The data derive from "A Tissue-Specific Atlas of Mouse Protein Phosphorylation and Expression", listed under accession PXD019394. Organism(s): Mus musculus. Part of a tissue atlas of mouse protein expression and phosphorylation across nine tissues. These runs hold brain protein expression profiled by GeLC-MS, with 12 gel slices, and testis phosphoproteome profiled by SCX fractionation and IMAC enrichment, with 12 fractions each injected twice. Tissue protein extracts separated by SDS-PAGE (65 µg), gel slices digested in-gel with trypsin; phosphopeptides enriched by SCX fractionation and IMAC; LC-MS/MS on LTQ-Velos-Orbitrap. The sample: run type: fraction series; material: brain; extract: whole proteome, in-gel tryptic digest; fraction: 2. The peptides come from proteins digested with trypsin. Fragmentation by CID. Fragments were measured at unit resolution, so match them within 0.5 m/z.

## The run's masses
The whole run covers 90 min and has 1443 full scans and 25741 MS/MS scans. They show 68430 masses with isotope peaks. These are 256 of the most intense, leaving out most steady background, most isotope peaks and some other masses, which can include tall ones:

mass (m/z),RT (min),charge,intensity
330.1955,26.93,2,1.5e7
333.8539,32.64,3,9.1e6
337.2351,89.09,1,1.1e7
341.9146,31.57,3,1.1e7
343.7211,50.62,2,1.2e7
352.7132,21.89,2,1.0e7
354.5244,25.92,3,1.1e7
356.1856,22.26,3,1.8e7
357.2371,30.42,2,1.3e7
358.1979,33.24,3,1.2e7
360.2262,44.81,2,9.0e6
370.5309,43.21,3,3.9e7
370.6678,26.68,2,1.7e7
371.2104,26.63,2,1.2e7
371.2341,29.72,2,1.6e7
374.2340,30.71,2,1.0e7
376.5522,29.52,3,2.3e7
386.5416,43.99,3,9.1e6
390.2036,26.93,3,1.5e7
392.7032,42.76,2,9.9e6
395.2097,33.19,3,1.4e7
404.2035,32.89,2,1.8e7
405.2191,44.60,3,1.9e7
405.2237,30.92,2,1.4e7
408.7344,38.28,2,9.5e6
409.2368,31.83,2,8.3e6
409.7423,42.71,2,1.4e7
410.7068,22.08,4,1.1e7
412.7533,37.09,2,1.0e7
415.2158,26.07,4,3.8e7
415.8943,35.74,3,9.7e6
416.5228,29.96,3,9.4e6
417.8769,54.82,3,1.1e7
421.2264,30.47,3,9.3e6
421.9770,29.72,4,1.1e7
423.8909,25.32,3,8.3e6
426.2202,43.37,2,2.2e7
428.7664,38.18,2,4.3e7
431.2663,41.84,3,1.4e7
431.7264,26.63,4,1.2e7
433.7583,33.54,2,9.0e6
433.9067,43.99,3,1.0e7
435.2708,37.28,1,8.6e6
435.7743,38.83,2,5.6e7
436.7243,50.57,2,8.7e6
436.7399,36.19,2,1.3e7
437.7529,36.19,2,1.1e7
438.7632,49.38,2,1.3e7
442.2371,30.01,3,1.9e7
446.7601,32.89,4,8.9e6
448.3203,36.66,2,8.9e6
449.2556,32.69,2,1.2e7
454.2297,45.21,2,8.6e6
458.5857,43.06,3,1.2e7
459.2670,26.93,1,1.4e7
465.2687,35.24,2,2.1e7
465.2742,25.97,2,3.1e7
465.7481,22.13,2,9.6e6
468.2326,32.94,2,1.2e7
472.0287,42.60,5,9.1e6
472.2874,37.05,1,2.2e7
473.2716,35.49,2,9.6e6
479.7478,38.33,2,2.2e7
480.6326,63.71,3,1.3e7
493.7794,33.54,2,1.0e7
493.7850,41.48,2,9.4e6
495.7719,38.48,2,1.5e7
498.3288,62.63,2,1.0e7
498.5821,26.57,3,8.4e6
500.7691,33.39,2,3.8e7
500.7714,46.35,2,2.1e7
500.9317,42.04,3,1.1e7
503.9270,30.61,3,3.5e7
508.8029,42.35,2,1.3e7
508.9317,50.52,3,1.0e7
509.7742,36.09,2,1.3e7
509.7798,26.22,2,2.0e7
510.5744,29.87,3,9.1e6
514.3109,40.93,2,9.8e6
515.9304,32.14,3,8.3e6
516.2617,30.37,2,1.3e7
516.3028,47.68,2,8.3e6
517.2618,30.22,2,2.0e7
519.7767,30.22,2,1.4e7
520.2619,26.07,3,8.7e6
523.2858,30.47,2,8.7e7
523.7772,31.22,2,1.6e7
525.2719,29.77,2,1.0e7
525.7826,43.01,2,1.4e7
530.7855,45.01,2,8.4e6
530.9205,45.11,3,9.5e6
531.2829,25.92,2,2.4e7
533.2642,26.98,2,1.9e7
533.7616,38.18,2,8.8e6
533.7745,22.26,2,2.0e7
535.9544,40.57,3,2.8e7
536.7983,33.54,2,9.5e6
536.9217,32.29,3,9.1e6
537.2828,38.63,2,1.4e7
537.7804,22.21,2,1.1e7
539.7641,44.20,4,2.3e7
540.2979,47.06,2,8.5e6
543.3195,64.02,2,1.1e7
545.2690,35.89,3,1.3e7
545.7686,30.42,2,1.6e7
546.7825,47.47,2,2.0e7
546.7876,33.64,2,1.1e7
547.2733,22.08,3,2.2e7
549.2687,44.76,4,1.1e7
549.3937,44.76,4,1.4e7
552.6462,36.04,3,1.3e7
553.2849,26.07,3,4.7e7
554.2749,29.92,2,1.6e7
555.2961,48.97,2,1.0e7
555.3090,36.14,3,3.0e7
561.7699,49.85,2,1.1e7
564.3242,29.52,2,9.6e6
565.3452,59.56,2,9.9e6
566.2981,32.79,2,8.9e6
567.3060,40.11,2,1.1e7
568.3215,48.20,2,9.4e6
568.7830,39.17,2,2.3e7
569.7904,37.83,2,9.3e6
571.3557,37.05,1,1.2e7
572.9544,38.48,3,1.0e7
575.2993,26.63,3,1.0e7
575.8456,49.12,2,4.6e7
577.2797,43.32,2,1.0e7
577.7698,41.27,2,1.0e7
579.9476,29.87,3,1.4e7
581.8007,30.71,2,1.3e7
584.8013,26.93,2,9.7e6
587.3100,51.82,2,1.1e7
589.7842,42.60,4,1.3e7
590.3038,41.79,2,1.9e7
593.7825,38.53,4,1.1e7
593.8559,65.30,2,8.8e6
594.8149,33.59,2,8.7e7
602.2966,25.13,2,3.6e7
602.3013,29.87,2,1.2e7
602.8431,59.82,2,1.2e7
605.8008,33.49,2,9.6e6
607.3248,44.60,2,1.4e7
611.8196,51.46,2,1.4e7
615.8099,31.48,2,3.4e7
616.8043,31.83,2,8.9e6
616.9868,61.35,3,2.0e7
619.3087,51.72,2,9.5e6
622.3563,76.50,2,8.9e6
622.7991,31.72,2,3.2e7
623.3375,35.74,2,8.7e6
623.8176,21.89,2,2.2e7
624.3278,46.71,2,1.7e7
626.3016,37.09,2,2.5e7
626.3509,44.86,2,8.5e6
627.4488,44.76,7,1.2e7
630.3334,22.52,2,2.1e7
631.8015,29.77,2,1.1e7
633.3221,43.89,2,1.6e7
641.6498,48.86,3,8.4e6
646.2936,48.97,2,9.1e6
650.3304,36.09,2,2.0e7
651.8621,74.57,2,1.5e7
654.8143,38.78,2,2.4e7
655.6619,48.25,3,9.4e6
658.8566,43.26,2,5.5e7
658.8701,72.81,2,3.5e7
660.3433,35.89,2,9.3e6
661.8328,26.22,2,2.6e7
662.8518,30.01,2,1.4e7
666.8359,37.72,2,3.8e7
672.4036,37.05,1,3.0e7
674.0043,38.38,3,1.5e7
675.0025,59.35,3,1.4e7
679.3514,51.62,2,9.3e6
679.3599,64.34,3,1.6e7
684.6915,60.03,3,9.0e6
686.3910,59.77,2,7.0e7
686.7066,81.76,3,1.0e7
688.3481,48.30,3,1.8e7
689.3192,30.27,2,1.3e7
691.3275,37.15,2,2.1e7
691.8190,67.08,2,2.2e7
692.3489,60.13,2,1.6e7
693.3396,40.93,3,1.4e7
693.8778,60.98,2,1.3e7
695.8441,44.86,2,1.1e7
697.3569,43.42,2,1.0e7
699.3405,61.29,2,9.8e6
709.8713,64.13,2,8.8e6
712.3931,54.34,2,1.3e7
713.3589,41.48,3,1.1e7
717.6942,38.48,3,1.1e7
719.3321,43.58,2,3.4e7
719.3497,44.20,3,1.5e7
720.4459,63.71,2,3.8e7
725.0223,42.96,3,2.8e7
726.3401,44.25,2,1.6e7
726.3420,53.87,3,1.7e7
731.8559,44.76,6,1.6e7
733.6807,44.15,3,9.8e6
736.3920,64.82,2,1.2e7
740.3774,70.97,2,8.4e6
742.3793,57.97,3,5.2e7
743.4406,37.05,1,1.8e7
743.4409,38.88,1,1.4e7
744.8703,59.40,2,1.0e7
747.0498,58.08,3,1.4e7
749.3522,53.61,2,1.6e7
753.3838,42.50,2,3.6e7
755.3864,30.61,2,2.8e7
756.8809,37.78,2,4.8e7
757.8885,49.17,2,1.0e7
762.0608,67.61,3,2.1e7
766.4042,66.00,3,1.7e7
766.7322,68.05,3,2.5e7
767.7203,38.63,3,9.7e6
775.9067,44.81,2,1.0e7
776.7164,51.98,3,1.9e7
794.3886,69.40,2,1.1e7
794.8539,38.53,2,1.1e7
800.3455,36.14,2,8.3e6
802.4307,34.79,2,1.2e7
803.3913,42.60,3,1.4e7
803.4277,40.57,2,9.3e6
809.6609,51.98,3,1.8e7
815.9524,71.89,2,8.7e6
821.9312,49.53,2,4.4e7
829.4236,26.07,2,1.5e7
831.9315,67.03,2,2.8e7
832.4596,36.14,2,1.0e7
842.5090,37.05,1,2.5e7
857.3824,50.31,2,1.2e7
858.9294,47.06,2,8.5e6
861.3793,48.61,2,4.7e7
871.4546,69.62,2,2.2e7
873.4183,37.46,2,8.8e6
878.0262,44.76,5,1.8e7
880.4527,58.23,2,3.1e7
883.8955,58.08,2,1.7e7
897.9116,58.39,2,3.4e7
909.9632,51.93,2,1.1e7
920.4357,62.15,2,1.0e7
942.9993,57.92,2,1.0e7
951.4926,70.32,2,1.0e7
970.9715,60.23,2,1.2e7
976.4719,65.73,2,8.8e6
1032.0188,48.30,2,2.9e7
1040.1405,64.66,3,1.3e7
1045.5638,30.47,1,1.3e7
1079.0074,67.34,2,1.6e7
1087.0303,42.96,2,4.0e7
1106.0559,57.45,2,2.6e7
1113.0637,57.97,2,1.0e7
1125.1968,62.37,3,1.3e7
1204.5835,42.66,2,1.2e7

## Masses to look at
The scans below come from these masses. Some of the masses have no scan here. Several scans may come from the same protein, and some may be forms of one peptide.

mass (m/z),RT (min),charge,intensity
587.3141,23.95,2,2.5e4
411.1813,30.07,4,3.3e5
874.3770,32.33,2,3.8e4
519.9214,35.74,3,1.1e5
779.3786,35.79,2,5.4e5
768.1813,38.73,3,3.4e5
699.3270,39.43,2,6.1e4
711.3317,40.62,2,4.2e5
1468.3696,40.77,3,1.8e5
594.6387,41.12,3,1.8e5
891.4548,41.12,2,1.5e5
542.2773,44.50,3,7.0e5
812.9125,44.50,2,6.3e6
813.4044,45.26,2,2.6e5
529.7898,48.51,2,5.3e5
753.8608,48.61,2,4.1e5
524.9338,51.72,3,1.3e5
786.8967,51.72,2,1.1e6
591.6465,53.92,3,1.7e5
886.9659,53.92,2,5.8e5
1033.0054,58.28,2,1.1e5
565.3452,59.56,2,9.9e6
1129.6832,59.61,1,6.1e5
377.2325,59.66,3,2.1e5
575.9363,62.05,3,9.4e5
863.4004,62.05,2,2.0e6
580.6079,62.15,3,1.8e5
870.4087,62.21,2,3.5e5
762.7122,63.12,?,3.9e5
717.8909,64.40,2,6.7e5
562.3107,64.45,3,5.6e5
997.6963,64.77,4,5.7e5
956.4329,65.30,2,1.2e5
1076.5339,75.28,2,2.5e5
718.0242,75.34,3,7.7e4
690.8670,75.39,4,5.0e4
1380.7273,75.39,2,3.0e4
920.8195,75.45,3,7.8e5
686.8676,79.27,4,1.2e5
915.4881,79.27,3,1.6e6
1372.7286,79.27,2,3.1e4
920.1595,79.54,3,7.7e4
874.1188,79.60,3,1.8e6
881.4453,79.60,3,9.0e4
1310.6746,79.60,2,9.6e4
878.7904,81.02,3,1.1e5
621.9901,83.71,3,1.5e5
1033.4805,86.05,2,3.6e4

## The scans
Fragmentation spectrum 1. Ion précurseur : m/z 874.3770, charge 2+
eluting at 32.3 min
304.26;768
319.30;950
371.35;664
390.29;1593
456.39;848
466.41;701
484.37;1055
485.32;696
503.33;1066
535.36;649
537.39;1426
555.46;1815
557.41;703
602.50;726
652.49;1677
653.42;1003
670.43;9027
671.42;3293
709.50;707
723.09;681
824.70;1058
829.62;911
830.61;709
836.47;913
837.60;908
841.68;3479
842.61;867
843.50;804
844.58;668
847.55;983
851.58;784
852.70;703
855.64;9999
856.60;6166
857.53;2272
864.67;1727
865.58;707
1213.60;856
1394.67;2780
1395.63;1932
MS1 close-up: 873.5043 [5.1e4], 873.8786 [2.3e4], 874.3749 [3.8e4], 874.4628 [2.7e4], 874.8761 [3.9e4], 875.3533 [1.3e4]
Top hit: PGAQPSSGDDWDTSEAK (prob. 0.60); something unlisted (prob. 0.40)
Source protein: General transcription factor 3C polypeptide 1 (Gtf3c1, Q8K284), if the peptide is right
Peak annotations:
535.36  y5+
836.47  y7+
1213.60  b12+
1394.67  y13+
1395.63  y13+ M+1

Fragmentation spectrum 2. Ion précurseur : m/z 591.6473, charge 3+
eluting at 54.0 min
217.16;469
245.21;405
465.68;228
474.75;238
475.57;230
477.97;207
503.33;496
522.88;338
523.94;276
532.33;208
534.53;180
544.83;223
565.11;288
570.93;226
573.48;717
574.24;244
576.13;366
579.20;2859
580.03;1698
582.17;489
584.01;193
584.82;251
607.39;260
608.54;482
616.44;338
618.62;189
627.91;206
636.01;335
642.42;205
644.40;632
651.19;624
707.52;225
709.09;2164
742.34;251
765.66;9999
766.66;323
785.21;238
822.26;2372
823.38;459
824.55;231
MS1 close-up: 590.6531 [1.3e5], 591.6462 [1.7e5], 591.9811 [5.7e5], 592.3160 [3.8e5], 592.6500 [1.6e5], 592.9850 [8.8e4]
Top hit: SNASLTNNQNLIQSLR (prob. 0.90)
Source protein: Nucleoprotein TPR (Tpr, F6ZDS4)
Peak annotations:
245.21  a3+
503.33  y4+
522.88  b10++
579.20  b11++
616.44  y5+
636.01  b12++
707.52  y12++

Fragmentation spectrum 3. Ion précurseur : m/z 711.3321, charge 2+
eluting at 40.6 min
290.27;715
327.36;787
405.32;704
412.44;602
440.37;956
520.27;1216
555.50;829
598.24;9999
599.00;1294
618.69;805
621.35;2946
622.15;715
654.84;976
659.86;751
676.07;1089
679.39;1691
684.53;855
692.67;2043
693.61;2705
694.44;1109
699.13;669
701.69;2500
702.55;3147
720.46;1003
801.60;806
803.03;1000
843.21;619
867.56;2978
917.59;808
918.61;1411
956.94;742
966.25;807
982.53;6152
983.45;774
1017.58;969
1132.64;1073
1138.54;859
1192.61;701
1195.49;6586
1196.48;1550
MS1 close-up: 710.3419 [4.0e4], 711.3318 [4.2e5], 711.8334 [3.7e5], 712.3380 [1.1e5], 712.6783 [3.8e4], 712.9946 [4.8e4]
Top hit: LIGGVDM(ox)VTDDDR (prob. 0.99)
Source protein: Fatty acid synthase (Fasn, P19096)
Peak annotations:
290.27  y2+
405.32  y3+
412.44  a5+
440.37  b5+
520.27  y4+
555.50  b6+
598.24  y11++
621.35  y5+
622.15  y5+ M+1
654.84  y12++
684.53  b7-H2O+
702.55  prec-H2O++
720.46  y6+
801.60  b8+
867.56  y7+
982.53  y8+
983.45  y8+ M+1
1017.58  b10+
1132.64  b11+
1138.54  y10+
1195.49  y11+
1196.48  y11+ M+1

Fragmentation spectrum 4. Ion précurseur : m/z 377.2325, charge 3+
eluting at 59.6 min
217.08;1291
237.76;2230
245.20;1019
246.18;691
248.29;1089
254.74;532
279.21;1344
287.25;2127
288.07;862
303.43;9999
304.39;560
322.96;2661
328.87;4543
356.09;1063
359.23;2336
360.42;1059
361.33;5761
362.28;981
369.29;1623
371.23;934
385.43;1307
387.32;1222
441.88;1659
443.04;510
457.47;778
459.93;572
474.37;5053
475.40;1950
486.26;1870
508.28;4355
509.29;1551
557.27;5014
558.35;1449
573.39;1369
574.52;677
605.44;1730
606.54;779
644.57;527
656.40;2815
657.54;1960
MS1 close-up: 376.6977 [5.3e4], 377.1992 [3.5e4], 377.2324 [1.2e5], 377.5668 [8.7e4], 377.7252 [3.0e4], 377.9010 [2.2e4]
Top hit: SEAVVAVLLTK (prob. 0.99)
Source protein: Fatty acid synthase (Fasn, P19096)
Peak annotations:
217.08  b2+
237.76  y4++
248.29  y2+
279.21  b6++
287.25  y5++
322.96  y6++
328.87  b7++
359.23  a4+
361.33  y3+
362.28  y3+ M+1
385.43  b8++
387.32  b4+
441.88  b9++
474.37  y4+
475.40  y4+ M+1
486.26  b5+
557.27  b6+
558.35  b6+ M+1
573.39  y5+
574.52  y5+ M+1
644.57  y6+
656.40  b7+

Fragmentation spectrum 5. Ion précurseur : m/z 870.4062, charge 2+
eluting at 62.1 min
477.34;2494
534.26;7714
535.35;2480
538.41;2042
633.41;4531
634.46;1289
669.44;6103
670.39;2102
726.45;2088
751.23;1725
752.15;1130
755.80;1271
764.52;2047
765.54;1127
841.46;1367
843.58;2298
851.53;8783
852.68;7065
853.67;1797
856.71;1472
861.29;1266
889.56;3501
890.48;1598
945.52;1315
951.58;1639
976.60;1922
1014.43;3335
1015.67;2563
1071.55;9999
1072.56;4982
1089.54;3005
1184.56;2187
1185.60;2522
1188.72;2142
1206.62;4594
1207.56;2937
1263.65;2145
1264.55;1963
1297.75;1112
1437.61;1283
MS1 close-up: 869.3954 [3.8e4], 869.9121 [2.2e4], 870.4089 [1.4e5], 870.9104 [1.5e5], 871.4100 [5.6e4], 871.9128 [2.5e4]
Top hit: DPETLLGYSMVGC(pam)QR (prob. 0.85); something unlisted (prob. 0.15)
Source protein: Fatty acid synthase (Fasn, P19096)
Peak annotations:
477.34  y3+
534.26  y4+
535.35  y4+ M+1
538.41  b5-H2O+
633.41  y5+
634.46  y5+ M+1
669.44  b6+
670.39  b6+ M+1
726.45  b7+
764.52  y6+
765.54  y6+ M+1
851.53  y7+
861.29  prec-H2O++
889.56  b8+
890.48  b8+ M+1
976.60  b9+
1014.43  y8+
1071.55  y9+
1072.56  y9+ M+1
1089.54  b10-H2O+
1184.56  y10+
1188.72  b11-H2O+
1206.62  b11+
1207.56  b11+ M+1
1263.65  b12+
1264.55  b12+ M+1
1297.75  y11+
1437.61  b13+

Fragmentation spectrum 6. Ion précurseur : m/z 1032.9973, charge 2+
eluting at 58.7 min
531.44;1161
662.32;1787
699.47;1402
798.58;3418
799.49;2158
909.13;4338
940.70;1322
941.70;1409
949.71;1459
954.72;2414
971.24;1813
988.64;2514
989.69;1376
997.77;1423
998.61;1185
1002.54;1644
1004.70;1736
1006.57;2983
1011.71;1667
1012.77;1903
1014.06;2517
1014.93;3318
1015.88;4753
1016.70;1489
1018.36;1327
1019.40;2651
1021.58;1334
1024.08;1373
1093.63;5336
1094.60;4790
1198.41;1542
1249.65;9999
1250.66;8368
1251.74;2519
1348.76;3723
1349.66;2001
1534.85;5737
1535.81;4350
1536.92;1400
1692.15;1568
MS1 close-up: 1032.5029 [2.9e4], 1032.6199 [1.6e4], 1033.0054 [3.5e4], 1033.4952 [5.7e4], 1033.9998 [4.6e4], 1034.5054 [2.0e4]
Top hit: GTN(deam)TGVWVGVSGSEASEALSR (prob. 0.80); something unlisted (prob. 0.20)
Source protein: Fatty acid synthase (Fasn, P19096), if the peptide is right
Peak annotations:
531.44  b6+
662.32  y6+
699.47  b7-H2O+
798.58  b8-H2O+
949.71  y9+
988.64  y10-H2O+
989.69  y10-H2O+ M+1
1004.70  y20++
1006.57  y10+
1024.08  prec-H2O++
1093.63  y11+
1249.65  y13+
1250.66  y13+ M+1
1348.76  y14+
1349.66  y14+ M+1
1534.85  y15+
1535.81  y15+ M+1

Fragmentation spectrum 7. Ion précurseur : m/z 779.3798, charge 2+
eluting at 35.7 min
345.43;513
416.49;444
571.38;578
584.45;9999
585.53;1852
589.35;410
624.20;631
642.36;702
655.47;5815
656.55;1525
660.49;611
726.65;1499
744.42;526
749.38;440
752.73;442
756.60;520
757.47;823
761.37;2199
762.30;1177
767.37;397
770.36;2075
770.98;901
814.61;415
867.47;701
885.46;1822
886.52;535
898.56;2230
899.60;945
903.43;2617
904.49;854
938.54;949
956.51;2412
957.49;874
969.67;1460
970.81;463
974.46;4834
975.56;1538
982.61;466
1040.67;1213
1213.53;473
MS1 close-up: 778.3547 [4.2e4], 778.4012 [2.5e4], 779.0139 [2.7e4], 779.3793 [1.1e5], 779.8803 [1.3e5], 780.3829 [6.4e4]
Top hit: ETASEAADGAAPAAGLR (prob. 0.99)
Source protein: Nucleoprotein TPR (Tpr, F6ZDS4)
Peak annotations:
345.43  y3+
416.49  y4+
571.38  b6-H2O+
584.45  y6+
589.35  b6+
642.36  b7-H2O+
655.47  y7+
656.55  y7+ M+1
660.49  b7+
726.65  y8+
757.47  b8-H2O+
770.36  prec-H2O++
885.46  b10-H2O+
886.52  b10-H2O+ M+1
898.56  y10+
899.60  y10+ M+1
903.43  b10+
904.49  b10+ M+1
956.51  b11-H2O+
957.49  b11-H2O+ M+1
969.67  y11+
970.81  y11+ M+1
974.46  b11+
975.56  b11+ M+1
1040.67  y12+
1213.53  b14+

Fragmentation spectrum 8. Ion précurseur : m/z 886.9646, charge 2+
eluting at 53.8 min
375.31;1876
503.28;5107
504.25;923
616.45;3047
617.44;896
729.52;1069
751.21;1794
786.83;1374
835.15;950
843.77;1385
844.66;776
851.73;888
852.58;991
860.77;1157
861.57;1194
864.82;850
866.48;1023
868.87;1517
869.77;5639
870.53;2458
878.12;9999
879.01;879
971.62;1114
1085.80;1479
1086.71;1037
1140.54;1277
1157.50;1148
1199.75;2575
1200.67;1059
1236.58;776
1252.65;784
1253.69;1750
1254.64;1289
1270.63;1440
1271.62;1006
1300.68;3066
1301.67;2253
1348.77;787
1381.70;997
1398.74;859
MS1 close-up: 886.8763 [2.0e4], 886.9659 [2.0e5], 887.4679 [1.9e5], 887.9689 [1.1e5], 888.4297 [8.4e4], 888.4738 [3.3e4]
Top hit: SNASLTNNQNLIQSLR (prob. 0.99)
Source protein: Nucleoprotein TPR (Tpr, F6ZDS4)
Peak annotations:
375.31  y3+
503.28  y4+
504.25  y4+ M+1
616.45  y5+
617.44  y5+ M+1
729.52  y6+
751.21  y13++
786.83  y14++
843.77  y15++ or y7+
878.12  prec-H2O++
971.62  y8+
1085.80  y9+
1086.71  y9+ M+1
1140.54  b11-NH3+
1157.50  b11+
1199.75  y10+
1200.67  y10+ M+1
1252.65  b12-H2O+
1253.69  b12-NH3+
1254.64  b12-NH3+ M+1
1270.63  b12+
1271.62  b12+ M+1
1300.68  y11+
1301.67  y11+ M+1
1381.70  b13-NH3+
1398.74  b13+

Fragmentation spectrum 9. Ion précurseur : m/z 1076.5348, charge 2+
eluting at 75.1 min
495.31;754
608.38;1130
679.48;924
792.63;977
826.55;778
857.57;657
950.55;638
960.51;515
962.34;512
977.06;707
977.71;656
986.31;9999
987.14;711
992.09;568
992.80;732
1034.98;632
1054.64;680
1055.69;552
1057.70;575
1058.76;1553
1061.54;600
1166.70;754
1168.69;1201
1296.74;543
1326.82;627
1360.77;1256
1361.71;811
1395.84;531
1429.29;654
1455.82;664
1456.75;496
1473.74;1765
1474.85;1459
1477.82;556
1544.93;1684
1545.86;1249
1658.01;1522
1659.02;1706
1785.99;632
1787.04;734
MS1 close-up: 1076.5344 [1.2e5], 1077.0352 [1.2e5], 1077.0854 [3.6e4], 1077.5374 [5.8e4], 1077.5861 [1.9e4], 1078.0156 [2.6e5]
Top hit: GPSIALDTAC(cam)SSSLLALQNAY (prob. 0.90)
Source protein: Fatty acid synthase (Fasn, P19096)
Peak annotations:
495.31  y4+
608.38  y5+
679.48  y6+
792.63  y7+
826.55  b9+
992.80  y9+
1061.54  y10-H2O+
1166.70  y11+
1326.82  y12+
1360.77  b14+
1361.71  b14+ M+1
1455.82  b15-H2O+
1456.75  b15-H2O+ M+1
1473.74  b15+
1474.85  b15+ M+1
1544.93  b16+
1545.86  b16+ M+1
1658.01  b17+
1659.02  b17+ M+1
1785.99  b18+
1787.04  b18+ M+1

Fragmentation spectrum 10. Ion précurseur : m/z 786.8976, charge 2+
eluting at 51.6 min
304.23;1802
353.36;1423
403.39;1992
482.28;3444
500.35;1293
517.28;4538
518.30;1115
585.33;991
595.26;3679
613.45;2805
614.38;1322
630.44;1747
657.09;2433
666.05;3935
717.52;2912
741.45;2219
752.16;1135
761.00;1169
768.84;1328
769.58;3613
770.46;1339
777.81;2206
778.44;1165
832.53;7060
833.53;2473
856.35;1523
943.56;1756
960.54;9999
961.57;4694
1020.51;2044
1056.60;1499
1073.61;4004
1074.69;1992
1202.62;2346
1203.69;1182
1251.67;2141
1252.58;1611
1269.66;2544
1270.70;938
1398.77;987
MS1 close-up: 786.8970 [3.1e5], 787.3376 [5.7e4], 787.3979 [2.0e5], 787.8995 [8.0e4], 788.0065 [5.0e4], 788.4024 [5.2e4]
Top hit: ELQELQDSLNVER (prob. 0.99)
Source protein: Nucleoprotein TPR (Tpr, F6ZDS4)
Peak annotations:
304.23  y2+
353.36  b3-H2O+
403.39  y3+
482.28  b4-H2O+
500.35  b4+
517.28  y4+
518.30  y4+ M+1
585.33  a5+
595.26  b5-H2O+
613.45  b5+ or y5-NH3+
630.44  y5+
657.09  y11-H2O++
666.05  y11++
717.52  y6+
741.45  b6+
777.81  prec-H2O++
832.53  y7+
833.53  y7+ M+1
856.35  b7+
943.56  b8+
960.54  y8+
961.57  y8+ M+1
1056.60  b9+
1073.61  y9+
1074.69  y9+ M+1
1202.62  y10+
1203.69  y10+ M+1
1251.67  b11-H2O+
1252.58  b11-H2O+ M+1
1269.66  b11+
1270.70  b11+ M+1
1398.77  b12+

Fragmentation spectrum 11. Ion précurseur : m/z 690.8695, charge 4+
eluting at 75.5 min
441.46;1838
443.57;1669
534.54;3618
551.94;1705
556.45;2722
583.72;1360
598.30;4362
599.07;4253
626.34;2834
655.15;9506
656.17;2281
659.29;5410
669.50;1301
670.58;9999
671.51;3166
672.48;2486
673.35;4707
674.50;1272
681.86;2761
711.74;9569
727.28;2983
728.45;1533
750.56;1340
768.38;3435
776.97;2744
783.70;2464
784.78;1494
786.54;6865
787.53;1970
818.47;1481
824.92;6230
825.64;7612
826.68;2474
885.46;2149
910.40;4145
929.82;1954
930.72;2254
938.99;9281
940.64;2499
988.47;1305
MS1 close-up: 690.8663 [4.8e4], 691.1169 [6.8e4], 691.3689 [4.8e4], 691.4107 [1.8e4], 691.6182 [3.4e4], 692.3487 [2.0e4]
Top hit: SGEC(cam)PAALVGGINLLLKPNTSVQFM(ox)K (prob. 0.90)
Source protein: Fatty acid synthase (Fasn, P19096)
Peak annotations:
441.46  y3+
534.54  y9++
598.30  y10++
626.34  y17+++
655.15  y11++ or b7-H2O+
659.29  y18+++
670.58  b14++
673.35  b7+
674.50  b7+ M+1
727.28  b15++
768.38  y13++ or b8-H2O+
783.70  b16++
786.54  b8+
787.53  b8+ M+1
824.92  y14++
885.46  b9+
910.40  y16++
938.99  y17++
988.47  y18++

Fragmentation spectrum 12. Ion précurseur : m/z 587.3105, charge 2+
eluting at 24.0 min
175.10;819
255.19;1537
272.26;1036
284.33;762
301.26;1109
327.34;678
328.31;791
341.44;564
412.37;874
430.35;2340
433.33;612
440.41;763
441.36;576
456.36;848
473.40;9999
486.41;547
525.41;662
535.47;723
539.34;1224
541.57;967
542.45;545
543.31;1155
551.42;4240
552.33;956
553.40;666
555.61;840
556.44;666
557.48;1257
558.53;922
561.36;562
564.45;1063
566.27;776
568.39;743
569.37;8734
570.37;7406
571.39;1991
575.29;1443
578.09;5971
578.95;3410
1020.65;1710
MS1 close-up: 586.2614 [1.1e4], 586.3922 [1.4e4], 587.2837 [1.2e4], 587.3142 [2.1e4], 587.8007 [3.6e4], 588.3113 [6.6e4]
Top hit: no reliable match

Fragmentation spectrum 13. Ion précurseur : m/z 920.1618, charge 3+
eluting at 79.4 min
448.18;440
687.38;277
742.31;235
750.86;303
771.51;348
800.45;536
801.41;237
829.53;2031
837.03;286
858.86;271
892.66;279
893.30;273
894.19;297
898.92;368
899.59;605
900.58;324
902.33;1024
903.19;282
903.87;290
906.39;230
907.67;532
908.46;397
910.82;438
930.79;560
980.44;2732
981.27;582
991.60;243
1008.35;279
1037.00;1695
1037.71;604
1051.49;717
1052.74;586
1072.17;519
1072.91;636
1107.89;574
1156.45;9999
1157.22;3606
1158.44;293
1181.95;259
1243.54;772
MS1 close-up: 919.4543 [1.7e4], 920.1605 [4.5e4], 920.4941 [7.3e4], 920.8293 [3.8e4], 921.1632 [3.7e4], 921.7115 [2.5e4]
Top hit: SGEC(pam)PAALVGGINLLLKPNTSVQFMK (prob. 0.40); something unlisted (prob. 0.60)
Source protein: Fatty acid synthase (Fasn, P19096), if the peptide is right
Peak annotations:
448.18  b4+
687.38  b7+
800.45  b8+
801.41  b8+ M+1
829.53  y23+++
899.59  b9+
900.58  b9+ M+1
902.33  y16++
930.79  y17++
980.44  y18++
1037.00  y19++
1051.49  y9+
1072.17  y20++
1107.89  y21++
1156.45  y22++

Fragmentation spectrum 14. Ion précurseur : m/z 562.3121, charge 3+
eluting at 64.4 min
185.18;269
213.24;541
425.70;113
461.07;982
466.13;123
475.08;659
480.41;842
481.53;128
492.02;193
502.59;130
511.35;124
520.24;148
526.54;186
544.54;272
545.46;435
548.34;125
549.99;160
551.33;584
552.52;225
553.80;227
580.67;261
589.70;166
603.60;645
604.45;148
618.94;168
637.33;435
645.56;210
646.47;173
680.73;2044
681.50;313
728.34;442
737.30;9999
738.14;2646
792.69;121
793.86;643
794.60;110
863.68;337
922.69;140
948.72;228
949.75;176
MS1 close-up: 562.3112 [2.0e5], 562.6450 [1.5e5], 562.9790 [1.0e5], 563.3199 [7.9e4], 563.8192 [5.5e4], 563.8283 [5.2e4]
Top hit: VLLSLEHGVWAPNLH (prob. 0.99)
Source protein: Fatty acid synthase (Fasn, P19096)
Peak annotations:
185.18  a2+
213.24  b2+
475.08  b9++
480.41  y4+
481.53  y4+ M+1
551.33  y5+
552.52  y5+ M+1
580.67  y10++
603.60  b11++
680.73  y12++
737.30  y6+ or y13++
793.86  y14++
948.72  b9+
949.75  b9+ M+1

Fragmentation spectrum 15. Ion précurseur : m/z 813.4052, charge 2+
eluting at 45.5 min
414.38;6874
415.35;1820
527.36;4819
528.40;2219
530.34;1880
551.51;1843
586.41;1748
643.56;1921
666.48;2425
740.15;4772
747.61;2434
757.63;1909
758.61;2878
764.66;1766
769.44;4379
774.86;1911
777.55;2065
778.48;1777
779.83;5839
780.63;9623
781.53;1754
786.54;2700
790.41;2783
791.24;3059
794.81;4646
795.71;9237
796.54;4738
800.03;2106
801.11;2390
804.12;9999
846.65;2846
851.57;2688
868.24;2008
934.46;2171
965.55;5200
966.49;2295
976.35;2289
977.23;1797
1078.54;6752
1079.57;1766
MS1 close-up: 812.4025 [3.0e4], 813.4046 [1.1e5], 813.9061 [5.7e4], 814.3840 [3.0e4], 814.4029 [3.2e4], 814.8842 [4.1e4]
Top hit: VYATILNAGTN(deam)TDGSK (prob. 0.75); something unlisted (prob. 0.25)
Source protein: Fatty acid synthase (Fasn, P19096), if the peptide is right
Peak annotations:
643.56  b6-H2O+
747.61  a7+
757.63  b7-H2O+
758.61  b7-NH3+
780.63  y8+
781.53  y8+ M+1
846.65  b8+
851.57  y9+
965.55  y10+
966.49  y10+ M+1
1078.54  y11+
1079.57  y11+ M+1

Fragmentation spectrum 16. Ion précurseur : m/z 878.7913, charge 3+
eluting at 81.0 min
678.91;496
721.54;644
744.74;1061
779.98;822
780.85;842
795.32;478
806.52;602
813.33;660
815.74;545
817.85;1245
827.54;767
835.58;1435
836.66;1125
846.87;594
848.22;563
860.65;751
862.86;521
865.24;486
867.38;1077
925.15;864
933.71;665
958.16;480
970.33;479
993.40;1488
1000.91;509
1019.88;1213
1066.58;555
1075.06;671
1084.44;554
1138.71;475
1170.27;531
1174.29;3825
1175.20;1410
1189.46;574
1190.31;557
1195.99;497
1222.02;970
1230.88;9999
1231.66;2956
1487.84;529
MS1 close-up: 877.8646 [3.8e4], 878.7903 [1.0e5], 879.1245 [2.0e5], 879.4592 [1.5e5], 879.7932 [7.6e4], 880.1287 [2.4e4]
Top hit: no confident match

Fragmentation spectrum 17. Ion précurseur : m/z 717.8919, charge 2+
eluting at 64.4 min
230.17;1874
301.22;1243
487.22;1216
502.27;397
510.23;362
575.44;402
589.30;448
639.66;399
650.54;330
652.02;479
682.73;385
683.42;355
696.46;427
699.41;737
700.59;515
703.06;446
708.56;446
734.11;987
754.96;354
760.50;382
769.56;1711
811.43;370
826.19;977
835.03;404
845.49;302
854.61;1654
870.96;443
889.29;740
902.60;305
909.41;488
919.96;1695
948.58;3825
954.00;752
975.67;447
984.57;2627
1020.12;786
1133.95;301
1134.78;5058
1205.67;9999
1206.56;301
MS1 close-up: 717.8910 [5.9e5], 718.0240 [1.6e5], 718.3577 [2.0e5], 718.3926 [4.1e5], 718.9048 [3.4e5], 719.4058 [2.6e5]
Relative to scan 14, this peptide measures about 250.15 Da lighter. The peaks in common include scan 14's b9+. Moved by the same mass: that scan's y4+ to 230.17 (y2+ here), y5+ to 301.22 (y3+ here).
Top hit: VLLSLEHGVWAPN (prob. 0.75); something unlisted (prob. 0.25)
Source protein: Fatty acid synthase (Fasn, P19096), if the peptide is right
Peak annotations:
230.17  y2+
301.22  y3+
487.22  y4+
909.41  y8+
948.58  b9+
1134.78  b10+
1205.67  b11+
1206.56  b11+ M+1

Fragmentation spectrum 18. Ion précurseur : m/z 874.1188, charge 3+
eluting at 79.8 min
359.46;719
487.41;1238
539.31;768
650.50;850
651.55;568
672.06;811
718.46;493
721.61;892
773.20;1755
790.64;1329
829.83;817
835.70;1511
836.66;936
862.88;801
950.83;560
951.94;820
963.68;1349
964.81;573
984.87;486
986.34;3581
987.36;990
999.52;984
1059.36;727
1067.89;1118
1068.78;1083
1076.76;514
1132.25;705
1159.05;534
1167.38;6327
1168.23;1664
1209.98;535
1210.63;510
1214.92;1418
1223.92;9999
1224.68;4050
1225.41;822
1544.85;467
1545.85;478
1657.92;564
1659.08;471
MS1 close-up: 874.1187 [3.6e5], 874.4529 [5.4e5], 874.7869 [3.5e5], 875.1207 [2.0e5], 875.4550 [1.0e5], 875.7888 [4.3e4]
Compared with scan 9, this peptide measures about 468.28 Da heavier. Recurring here: that scan's b16+ and b17+. Moved by the same mass: that scan's y4+ to 963.68 (y8+ here), y5+ to 1076.76 (y9+ here).
Top hit: GPSIALDTAC(cam)SSSLLALQNAYQAIR (prob. 0.90)
Source protein: Fatty acid synthase (Fasn, P19096)
Peak annotations:
359.46  y3+
487.41  y4+
539.31  b6+
650.50  y5+
672.06  b14-H2O++
721.61  y6+
773.20  b16++
829.83  b17++
835.70  y7+
836.66  y7+ M+1
950.83  b19++
963.68  y8+
964.81  y8+ M+1
986.34  b20++
1067.89  b21++
1076.76  y9+
1167.38  b23++
1214.92  b24-H2O++
1223.92  b24++
1544.85  b16+
1545.85  b16+ M+1
1657.92  b17+
1659.08  b17+ M+1

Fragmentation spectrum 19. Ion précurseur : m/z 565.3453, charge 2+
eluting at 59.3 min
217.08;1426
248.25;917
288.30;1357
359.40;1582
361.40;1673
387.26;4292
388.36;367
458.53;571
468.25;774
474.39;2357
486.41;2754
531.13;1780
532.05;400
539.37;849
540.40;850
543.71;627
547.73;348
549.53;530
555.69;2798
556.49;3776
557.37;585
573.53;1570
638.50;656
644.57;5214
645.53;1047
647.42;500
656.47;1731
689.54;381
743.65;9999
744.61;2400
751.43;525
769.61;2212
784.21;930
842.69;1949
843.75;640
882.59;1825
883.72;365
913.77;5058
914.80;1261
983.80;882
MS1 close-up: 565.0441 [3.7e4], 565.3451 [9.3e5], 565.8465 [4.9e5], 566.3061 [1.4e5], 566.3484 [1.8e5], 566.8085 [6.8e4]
Same neutral mass as scan 4, in a different charge state and at about the same time. Shared peaks include scan 4's b4+, b5+, b7+, y2+, y3+, y4+, y5+ and y6+.
Top hit: SEAVVAVLLTK (prob. 0.99)
Source protein: Fatty acid synthase (Fasn, P19096)
Peak annotations:
217.08  b2+
248.25  y2+
288.30  b3+
359.40  a4+
361.40  y3+
387.26  b4+
388.36  b4+ M+1
468.25  b5-H2O+
474.39  y4+
486.41  b5+
539.37  b6-H2O+
556.49  prec-H2O++
573.53  y5+
638.50  b7-H2O+
644.57  y6+
645.53  y6+ M+1
656.47  b7+
743.65  y7+
744.61  y7+ M+1
751.43  b8-H2O+
769.61  b8+
842.69  y8+
843.75  y8+ M+1
882.59  b9+
883.72  b9+ M+1
913.77  y9+
914.80  y9+ M+1
983.80  b10+

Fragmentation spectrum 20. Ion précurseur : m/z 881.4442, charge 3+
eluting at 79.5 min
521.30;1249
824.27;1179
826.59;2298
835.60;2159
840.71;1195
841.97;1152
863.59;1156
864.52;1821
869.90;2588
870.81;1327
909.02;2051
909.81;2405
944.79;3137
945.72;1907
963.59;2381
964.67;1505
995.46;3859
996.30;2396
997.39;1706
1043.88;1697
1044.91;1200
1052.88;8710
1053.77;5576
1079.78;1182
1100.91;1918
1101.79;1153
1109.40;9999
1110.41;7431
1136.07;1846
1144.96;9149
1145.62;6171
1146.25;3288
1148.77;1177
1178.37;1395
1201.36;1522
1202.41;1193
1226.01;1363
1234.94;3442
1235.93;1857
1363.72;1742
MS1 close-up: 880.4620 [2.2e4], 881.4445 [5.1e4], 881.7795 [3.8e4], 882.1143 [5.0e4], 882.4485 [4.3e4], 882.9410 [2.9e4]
Top hit: no peptide assigned

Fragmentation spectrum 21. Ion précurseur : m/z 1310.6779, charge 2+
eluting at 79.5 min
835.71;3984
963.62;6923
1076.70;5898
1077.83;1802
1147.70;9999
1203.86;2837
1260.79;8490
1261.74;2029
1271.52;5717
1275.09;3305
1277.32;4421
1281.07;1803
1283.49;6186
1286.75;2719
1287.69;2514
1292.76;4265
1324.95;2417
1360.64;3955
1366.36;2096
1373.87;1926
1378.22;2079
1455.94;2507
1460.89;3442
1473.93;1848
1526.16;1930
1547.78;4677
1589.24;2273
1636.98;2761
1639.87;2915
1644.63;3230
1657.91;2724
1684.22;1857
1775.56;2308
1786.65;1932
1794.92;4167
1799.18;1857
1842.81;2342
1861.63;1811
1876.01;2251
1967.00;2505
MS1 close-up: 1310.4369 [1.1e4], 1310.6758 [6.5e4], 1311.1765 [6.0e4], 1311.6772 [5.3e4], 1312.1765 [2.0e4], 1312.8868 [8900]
Same neutral mass as scan 18, in a different charge state and at about the same time. The peaks in common include scan 18's b17+, y7+, y8+ and y9+.
Top hit: GPSIALDTAC(cam)SSSLLALQNAYQAIR (prob. 0.90)
Source protein: Fatty acid synthase (Fasn, P19096)
Peak annotations:
835.71  y7+
963.62  y8+
1076.70  y9+
1077.83  y9+ M+1
1147.70  y10+
1260.79  y11+
1261.74  y11+ M+1
1360.64  b14+
1373.87  y12+
1455.94  b15-H2O+
1460.89  y13+
1473.93  b15+
1547.78  y14+
1639.87  b17-H2O+
1657.91  b17+
1794.92  y16+
1967.00  y18+

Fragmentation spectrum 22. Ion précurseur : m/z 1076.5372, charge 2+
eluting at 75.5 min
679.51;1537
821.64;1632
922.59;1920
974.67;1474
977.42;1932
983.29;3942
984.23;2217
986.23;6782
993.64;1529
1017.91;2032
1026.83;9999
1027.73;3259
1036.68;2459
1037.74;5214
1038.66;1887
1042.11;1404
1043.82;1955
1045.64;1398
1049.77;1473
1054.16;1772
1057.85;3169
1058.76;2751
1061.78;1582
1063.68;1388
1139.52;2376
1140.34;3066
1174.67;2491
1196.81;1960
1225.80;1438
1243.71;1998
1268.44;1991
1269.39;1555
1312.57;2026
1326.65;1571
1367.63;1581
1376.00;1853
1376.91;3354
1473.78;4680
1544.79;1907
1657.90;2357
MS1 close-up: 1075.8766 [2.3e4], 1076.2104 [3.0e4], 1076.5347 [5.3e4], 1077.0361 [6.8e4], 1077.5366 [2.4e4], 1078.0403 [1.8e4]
Same precursor as scan 9 and at about the same time. The peaks in common include that scan's b15+, b16+, b17+, y6+ and y12+.
Top hit: GPSIALDTAC(cam)SSSLLALQNAY (prob. 0.60); something unlisted (prob. 0.40)
Source protein: Fatty acid synthase (Fasn, P19096), if the peptide is right
Peak annotations:
679.51  y6+
1326.65  y12+
1473.78  b15+
1544.79  b16+
1657.90  b17+

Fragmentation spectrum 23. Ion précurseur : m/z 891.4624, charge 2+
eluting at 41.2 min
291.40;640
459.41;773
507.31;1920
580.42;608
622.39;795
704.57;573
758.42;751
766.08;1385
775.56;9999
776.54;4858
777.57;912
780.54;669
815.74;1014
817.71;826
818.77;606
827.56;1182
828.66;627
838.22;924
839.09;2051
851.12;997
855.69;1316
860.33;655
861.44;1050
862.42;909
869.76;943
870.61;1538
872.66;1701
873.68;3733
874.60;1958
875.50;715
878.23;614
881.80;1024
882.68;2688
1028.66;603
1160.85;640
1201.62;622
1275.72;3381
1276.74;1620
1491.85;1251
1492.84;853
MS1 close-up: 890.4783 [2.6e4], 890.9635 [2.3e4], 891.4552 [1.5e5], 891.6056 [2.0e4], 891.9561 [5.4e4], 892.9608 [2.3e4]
Top hit: RVYATILNAGTN(deam)TDGSK (prob. 0.90)
Source protein: Fatty acid synthase (Fasn, P19096)
Peak annotations:
291.40  y3+
507.31  y5+
622.39  y6+
704.57  b6+
780.54  y8+
817.71  b7+
882.68  prec-H2O++
1160.85  b11+
1275.72  b12+
1276.74  b12+ M+1
1491.85  b14+
1492.84  b14+ M+1

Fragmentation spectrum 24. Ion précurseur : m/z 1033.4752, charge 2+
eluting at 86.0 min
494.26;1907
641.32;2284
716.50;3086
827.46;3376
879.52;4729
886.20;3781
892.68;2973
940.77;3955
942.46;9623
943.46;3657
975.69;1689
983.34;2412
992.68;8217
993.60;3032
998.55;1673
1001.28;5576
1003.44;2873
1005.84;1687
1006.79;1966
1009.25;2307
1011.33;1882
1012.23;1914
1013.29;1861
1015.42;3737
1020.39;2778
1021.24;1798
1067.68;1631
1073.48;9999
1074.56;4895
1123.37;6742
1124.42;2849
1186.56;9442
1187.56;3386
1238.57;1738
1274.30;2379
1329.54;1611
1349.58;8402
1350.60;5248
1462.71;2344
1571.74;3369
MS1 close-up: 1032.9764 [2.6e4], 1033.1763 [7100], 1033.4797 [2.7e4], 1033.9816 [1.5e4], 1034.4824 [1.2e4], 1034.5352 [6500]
Top hit: no peptide assigned

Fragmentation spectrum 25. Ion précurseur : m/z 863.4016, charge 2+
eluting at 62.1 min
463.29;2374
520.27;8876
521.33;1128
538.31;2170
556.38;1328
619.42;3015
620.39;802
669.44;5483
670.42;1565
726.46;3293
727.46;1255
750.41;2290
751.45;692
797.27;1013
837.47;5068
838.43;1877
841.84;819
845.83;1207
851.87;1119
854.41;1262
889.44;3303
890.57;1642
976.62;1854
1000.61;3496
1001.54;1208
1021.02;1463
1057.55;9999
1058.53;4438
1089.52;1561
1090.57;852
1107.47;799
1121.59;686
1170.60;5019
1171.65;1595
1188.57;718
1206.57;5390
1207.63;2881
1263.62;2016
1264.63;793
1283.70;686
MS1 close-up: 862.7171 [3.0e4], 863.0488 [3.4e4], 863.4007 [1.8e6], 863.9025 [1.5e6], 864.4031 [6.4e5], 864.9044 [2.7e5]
Relative to scan 5, the neutral mass is about 14.01 Da lighter. Recurring here: that scan's b6+, b7+, b8+, b9+, b11+ and b12+. Moved by the same mass: scan 5's y3+ to 463.29, y4+ to 520.27, y5+ to 619.42, y6+ to 750.41, y7+ to 837.47.
Top hit: DPETLLGYSMVGC(cam)QR (prob. 0.99)
Source protein: Fatty acid synthase (Fasn, P19096)
Peak annotations:
463.29  y3+
520.27  y4+
521.33  y4+ M+1
538.31  b5-H2O+
556.38  b5+
619.42  y5+
620.39  y5+ M+1
669.44  b6+
670.42  b6+ M+1
726.46  b7+
727.46  b7+ M+1
750.41  y6+
751.45  y6+ M+1
837.47  y7+
838.43  y7+ M+1
854.41  prec-H2O++
889.44  b8+
890.57  b8+ M+1
976.62  b9+
1000.61  y8+
1001.54  y8+ M+1
1057.55  y9+
1058.53  y9+ M+1
1089.52  b10-H2O+
1090.57  b10-H2O+ M+1
1107.47  b10+
1170.60  y10+
1171.65  y10+ M+1
1188.57  b11-H2O+
1206.57  b11+
1207.63  b11+ M+1
1263.62  b12+
1264.63  b12+ M+1
1283.70  y11+

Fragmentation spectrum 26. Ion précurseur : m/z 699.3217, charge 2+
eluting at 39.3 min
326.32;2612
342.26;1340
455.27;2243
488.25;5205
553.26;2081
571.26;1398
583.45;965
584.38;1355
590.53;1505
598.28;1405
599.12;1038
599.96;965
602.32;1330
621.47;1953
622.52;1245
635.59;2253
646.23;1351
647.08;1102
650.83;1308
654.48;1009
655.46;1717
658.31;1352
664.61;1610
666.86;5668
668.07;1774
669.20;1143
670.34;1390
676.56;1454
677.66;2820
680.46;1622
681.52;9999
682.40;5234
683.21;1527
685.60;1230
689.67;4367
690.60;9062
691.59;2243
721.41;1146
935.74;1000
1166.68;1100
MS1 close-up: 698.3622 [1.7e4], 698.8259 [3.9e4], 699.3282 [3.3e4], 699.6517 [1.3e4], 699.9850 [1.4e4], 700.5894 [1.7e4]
Top hit: unassigned

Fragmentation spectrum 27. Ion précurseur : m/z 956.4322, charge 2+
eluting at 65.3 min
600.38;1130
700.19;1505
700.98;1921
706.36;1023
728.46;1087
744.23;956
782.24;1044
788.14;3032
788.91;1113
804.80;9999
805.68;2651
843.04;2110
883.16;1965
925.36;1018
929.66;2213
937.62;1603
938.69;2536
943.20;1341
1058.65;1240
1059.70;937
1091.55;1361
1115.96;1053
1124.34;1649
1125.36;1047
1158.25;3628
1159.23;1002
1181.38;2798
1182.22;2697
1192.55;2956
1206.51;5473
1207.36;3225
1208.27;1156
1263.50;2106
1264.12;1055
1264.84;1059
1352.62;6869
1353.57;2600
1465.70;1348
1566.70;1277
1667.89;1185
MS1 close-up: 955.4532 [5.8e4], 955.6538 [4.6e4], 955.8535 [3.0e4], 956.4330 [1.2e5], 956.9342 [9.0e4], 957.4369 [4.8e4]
Top hit: FPTTIC(cam)TESFQFYDR (prob. 0.99)
Source protein: General transcription factor 3C polypeptide 1 (Gtf3c1, Q8K284)
Peak annotations:
600.38  y4+
728.46  y5+
883.16  y14++
1091.55  y8+
1192.55  y9+
1352.62  y10+
1353.57  y10+ M+1
1465.70  y11+
1566.70  y12+
1667.89  y13+

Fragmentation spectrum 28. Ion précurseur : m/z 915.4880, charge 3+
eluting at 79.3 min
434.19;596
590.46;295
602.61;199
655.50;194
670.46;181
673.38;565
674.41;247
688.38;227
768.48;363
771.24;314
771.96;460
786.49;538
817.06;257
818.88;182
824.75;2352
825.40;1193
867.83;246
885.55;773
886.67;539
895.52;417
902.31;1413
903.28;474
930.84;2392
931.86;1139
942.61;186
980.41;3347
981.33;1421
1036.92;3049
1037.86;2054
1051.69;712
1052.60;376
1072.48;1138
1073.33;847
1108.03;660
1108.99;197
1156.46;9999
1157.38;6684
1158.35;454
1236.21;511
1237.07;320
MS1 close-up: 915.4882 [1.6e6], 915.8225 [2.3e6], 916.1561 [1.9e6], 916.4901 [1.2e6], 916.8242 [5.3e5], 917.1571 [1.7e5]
Against scan 11, this peptide measures about 16.01 Da lighter. Shared peaks include scan 11's b7+, b8+ and b9+. Shifted by that mass, divided by the ion's charge: scan 11's y10++ to 590.46, y14++ to 817.06, y16++ to 902.31, y17++ to 930.84, y18++ to 980.41.
Top hit: SGEC(cam)PAALVGGINLLLKPNTSVQFMK (prob. 0.90)
Source protein: Fatty acid synthase (Fasn, P19096)
Peak annotations:
434.19  b4+
590.46  y10++
673.38  b7+
674.41  b7+ M+1
768.48  b8-H2O+
771.24  y22+++
786.49  b8+
817.06  y14++
824.75  y23+++
885.55  b9+
886.67  b9+ M+1
902.31  y16++
930.84  y17++
942.61  b10+
980.41  y18++
1036.92  y19++
1051.69  y9+
1052.60  y9+ M+1
1072.48  y20++
1108.03  y21++
1156.46  y22++
1236.21  y23++

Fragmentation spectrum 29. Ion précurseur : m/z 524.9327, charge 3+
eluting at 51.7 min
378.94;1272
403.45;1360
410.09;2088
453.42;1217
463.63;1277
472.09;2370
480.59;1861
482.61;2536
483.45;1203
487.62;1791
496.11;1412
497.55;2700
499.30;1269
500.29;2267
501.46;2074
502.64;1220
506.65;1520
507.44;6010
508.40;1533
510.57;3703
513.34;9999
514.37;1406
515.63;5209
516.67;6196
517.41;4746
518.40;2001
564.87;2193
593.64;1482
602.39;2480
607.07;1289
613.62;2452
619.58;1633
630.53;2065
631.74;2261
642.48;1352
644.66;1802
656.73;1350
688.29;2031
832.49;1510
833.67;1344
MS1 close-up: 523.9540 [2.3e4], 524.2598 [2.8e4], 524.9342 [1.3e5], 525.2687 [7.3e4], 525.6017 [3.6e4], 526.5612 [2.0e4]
Same neutral mass as scan 10, in a different charge state and at about the same time. Shared peaks include that scan's b4+, y3+, y4+, y5+ and y7+.
Top hit: ELQELQDSLNVER (prob. 0.99)
Source protein: Nucleoprotein TPR (Tpr, F6ZDS4)
Peak annotations:
403.45  y3+
500.29  b4+
517.41  y4+
518.40  y4+ M+1
630.53  y5+
832.49  y7+

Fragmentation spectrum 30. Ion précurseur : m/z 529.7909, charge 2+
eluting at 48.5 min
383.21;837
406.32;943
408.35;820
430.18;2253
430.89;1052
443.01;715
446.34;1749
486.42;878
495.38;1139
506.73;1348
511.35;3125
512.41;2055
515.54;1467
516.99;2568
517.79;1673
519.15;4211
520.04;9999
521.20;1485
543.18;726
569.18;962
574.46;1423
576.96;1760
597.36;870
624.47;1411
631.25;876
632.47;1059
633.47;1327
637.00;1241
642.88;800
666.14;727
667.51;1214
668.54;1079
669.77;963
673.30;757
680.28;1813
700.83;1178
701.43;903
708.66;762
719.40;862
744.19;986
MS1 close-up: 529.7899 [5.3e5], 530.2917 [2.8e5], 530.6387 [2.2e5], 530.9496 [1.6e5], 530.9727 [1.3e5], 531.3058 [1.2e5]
Top hit: no reliable match

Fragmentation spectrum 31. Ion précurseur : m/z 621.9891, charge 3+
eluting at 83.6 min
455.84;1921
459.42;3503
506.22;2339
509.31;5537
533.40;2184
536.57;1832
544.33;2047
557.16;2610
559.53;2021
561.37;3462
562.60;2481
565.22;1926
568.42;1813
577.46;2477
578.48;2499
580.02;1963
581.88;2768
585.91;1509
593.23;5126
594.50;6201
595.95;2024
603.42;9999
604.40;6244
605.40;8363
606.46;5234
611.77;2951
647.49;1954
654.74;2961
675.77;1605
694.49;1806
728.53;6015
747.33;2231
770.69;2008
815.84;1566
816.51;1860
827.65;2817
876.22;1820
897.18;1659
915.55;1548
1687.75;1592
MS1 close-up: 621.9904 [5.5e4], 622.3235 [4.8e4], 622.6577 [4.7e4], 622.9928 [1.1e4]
Top hit: none found

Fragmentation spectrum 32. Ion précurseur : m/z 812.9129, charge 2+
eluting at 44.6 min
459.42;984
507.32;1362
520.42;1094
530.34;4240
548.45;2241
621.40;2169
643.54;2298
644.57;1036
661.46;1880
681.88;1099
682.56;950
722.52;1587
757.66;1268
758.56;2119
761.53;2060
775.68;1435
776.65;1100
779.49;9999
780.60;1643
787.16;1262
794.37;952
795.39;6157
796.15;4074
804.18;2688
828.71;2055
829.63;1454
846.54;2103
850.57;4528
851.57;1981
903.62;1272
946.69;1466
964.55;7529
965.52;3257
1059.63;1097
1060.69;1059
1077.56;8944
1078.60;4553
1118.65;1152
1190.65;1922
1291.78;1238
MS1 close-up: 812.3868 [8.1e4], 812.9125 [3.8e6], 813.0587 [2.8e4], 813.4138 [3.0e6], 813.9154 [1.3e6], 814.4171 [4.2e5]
Top hit: VYATILNAGTNTDGSK (prob. 0.99)
Source protein: Fatty acid synthase (Fasn, P19096)
Peak annotations:
507.32  y5+
520.42  a5+
530.34  b5-H2O+ or y11-H2O++
548.45  b5+
621.40  y6+
643.54  b6-H2O+
644.57  b6-H2O+ M+1
661.46  b6+
681.88  y14++
722.52  y7+
757.66  b7-H2O+
758.56  b7-NH3+
775.68  b7+
779.49  y8+
780.60  y8+ M+1
804.18  prec-H2O++
846.54  b8+
850.57  y9+
851.57  y9+ M+1
903.62  b9+
964.55  y10+
965.52  y10+ M+1
1059.63  y11-H2O+
1077.56  y11+
1078.60  y11+ M+1
1118.65  b11+
1190.65  y12+
1291.78  y13+

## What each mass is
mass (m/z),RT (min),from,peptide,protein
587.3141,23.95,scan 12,no label,-
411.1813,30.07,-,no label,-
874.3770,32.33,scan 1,PGAQPSSGDDWDTSEAK (uncertain),"Gtf3c1, if the peptide is right"
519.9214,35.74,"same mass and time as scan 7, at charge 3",ETASEAADGAAPAAGLR,Tpr
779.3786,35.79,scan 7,ETASEAADGAAPAAGLR,Tpr
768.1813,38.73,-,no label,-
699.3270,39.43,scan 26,no label,-
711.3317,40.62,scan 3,LIGGVDM(ox)VTDDDR,Fasn
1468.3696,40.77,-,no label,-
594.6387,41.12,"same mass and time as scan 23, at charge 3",RVYATILNAGTN(deam)TDGSK,Fasn
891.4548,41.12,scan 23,RVYATILNAGTN(deam)TDGSK,Fasn
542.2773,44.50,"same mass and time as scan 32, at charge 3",VYATILNAGTNTDGSK,Fasn
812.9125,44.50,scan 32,VYATILNAGTNTDGSK,Fasn
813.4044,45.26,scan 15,VYATILNAGTN(deam)TDGSK (uncertain),"Fasn, if the peptide is right"
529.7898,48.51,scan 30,no label,-
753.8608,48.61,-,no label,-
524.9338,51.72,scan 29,ELQELQDSLNVER,Tpr
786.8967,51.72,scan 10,ELQELQDSLNVER,Tpr
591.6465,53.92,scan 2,SNASLTNNQNLIQSLR,Tpr
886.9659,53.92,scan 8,SNASLTNNQNLIQSLR,Tpr
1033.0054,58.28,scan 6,GTN(deam)TGVWVGVSGSEASEALSR (uncertain),"Fasn, if the peptide is right"
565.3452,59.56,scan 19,SEAVVAVLLTK,Fasn
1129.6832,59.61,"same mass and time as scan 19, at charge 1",SEAVVAVLLTK,Fasn
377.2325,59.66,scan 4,SEAVVAVLLTK,Fasn
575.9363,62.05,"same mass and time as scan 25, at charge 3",DPETLLGYSMVGC(cam)QR,Fasn
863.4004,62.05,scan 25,DPETLLGYSMVGC(cam)QR,Fasn
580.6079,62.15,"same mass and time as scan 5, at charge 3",DPETLLGYSMVGC(pam)QR,Fasn
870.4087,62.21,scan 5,DPETLLGYSMVGC(pam)QR,Fasn
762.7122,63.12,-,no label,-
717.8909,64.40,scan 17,VLLSLEHGVWAPN (uncertain),"Fasn, if the peptide is right"
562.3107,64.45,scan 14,VLLSLEHGVWAPNLH,Fasn
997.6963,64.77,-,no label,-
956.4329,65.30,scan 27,FPTTIC(cam)TESFQFYDR,Gtf3c1
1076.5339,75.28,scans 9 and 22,GPSIALDTAC(cam)SSSLLALQNAY,Fasn
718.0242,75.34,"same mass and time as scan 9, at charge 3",GPSIALDTAC(cam)SSSLLALQNAY,Fasn
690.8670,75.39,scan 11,SGEC(cam)PAALVGGINLLLKPNTSVQFM(ox)K,Fasn
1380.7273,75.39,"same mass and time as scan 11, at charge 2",SGEC(cam)PAALVGGINLLLKPNTSVQFM(ox)K,Fasn
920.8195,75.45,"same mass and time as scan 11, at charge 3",SGEC(cam)PAALVGGINLLLKPNTSVQFM(ox)K,Fasn
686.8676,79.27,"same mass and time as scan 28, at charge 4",SGEC(cam)PAALVGGINLLLKPNTSVQFMK,Fasn
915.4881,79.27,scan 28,SGEC(cam)PAALVGGINLLLKPNTSVQFMK,Fasn
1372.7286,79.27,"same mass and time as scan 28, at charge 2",SGEC(cam)PAALVGGINLLLKPNTSVQFMK,Fasn
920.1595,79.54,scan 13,SGEC(pam)PAALVGGINLLLKPNTSVQFMK (only a guess),"Fasn, if the peptide is right"
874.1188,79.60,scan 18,GPSIALDTAC(cam)SSSLLALQNAYQAIR,Fasn
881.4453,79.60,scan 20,no label,-
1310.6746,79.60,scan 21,GPSIALDTAC(cam)SSSLLALQNAYQAIR,Fasn
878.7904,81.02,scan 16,no label,-
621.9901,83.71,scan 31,no label,-
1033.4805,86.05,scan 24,no label,-

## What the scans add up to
- Scans 2, 7, 8, 10 and 29: 3 peptides of Nucleoprotein TPR (Tpr, F6ZDS4). These scans cover residues 37-53, 1308-1320 and 1459-1474 of its 2431 residues.
- Scans 3, 4, 5, 9, 11, 14, 18, 19, 21, 23, 25, 28 and 32: 9 peptides of Fatty acid synthase (Fasn, P19096). These scans cover residues 26-38, 123-137, 152-202, 225-235, 241-257 and 344-358 of its 2504 residues. Scans 6, 13, 15, 17 and 22 may belong here too.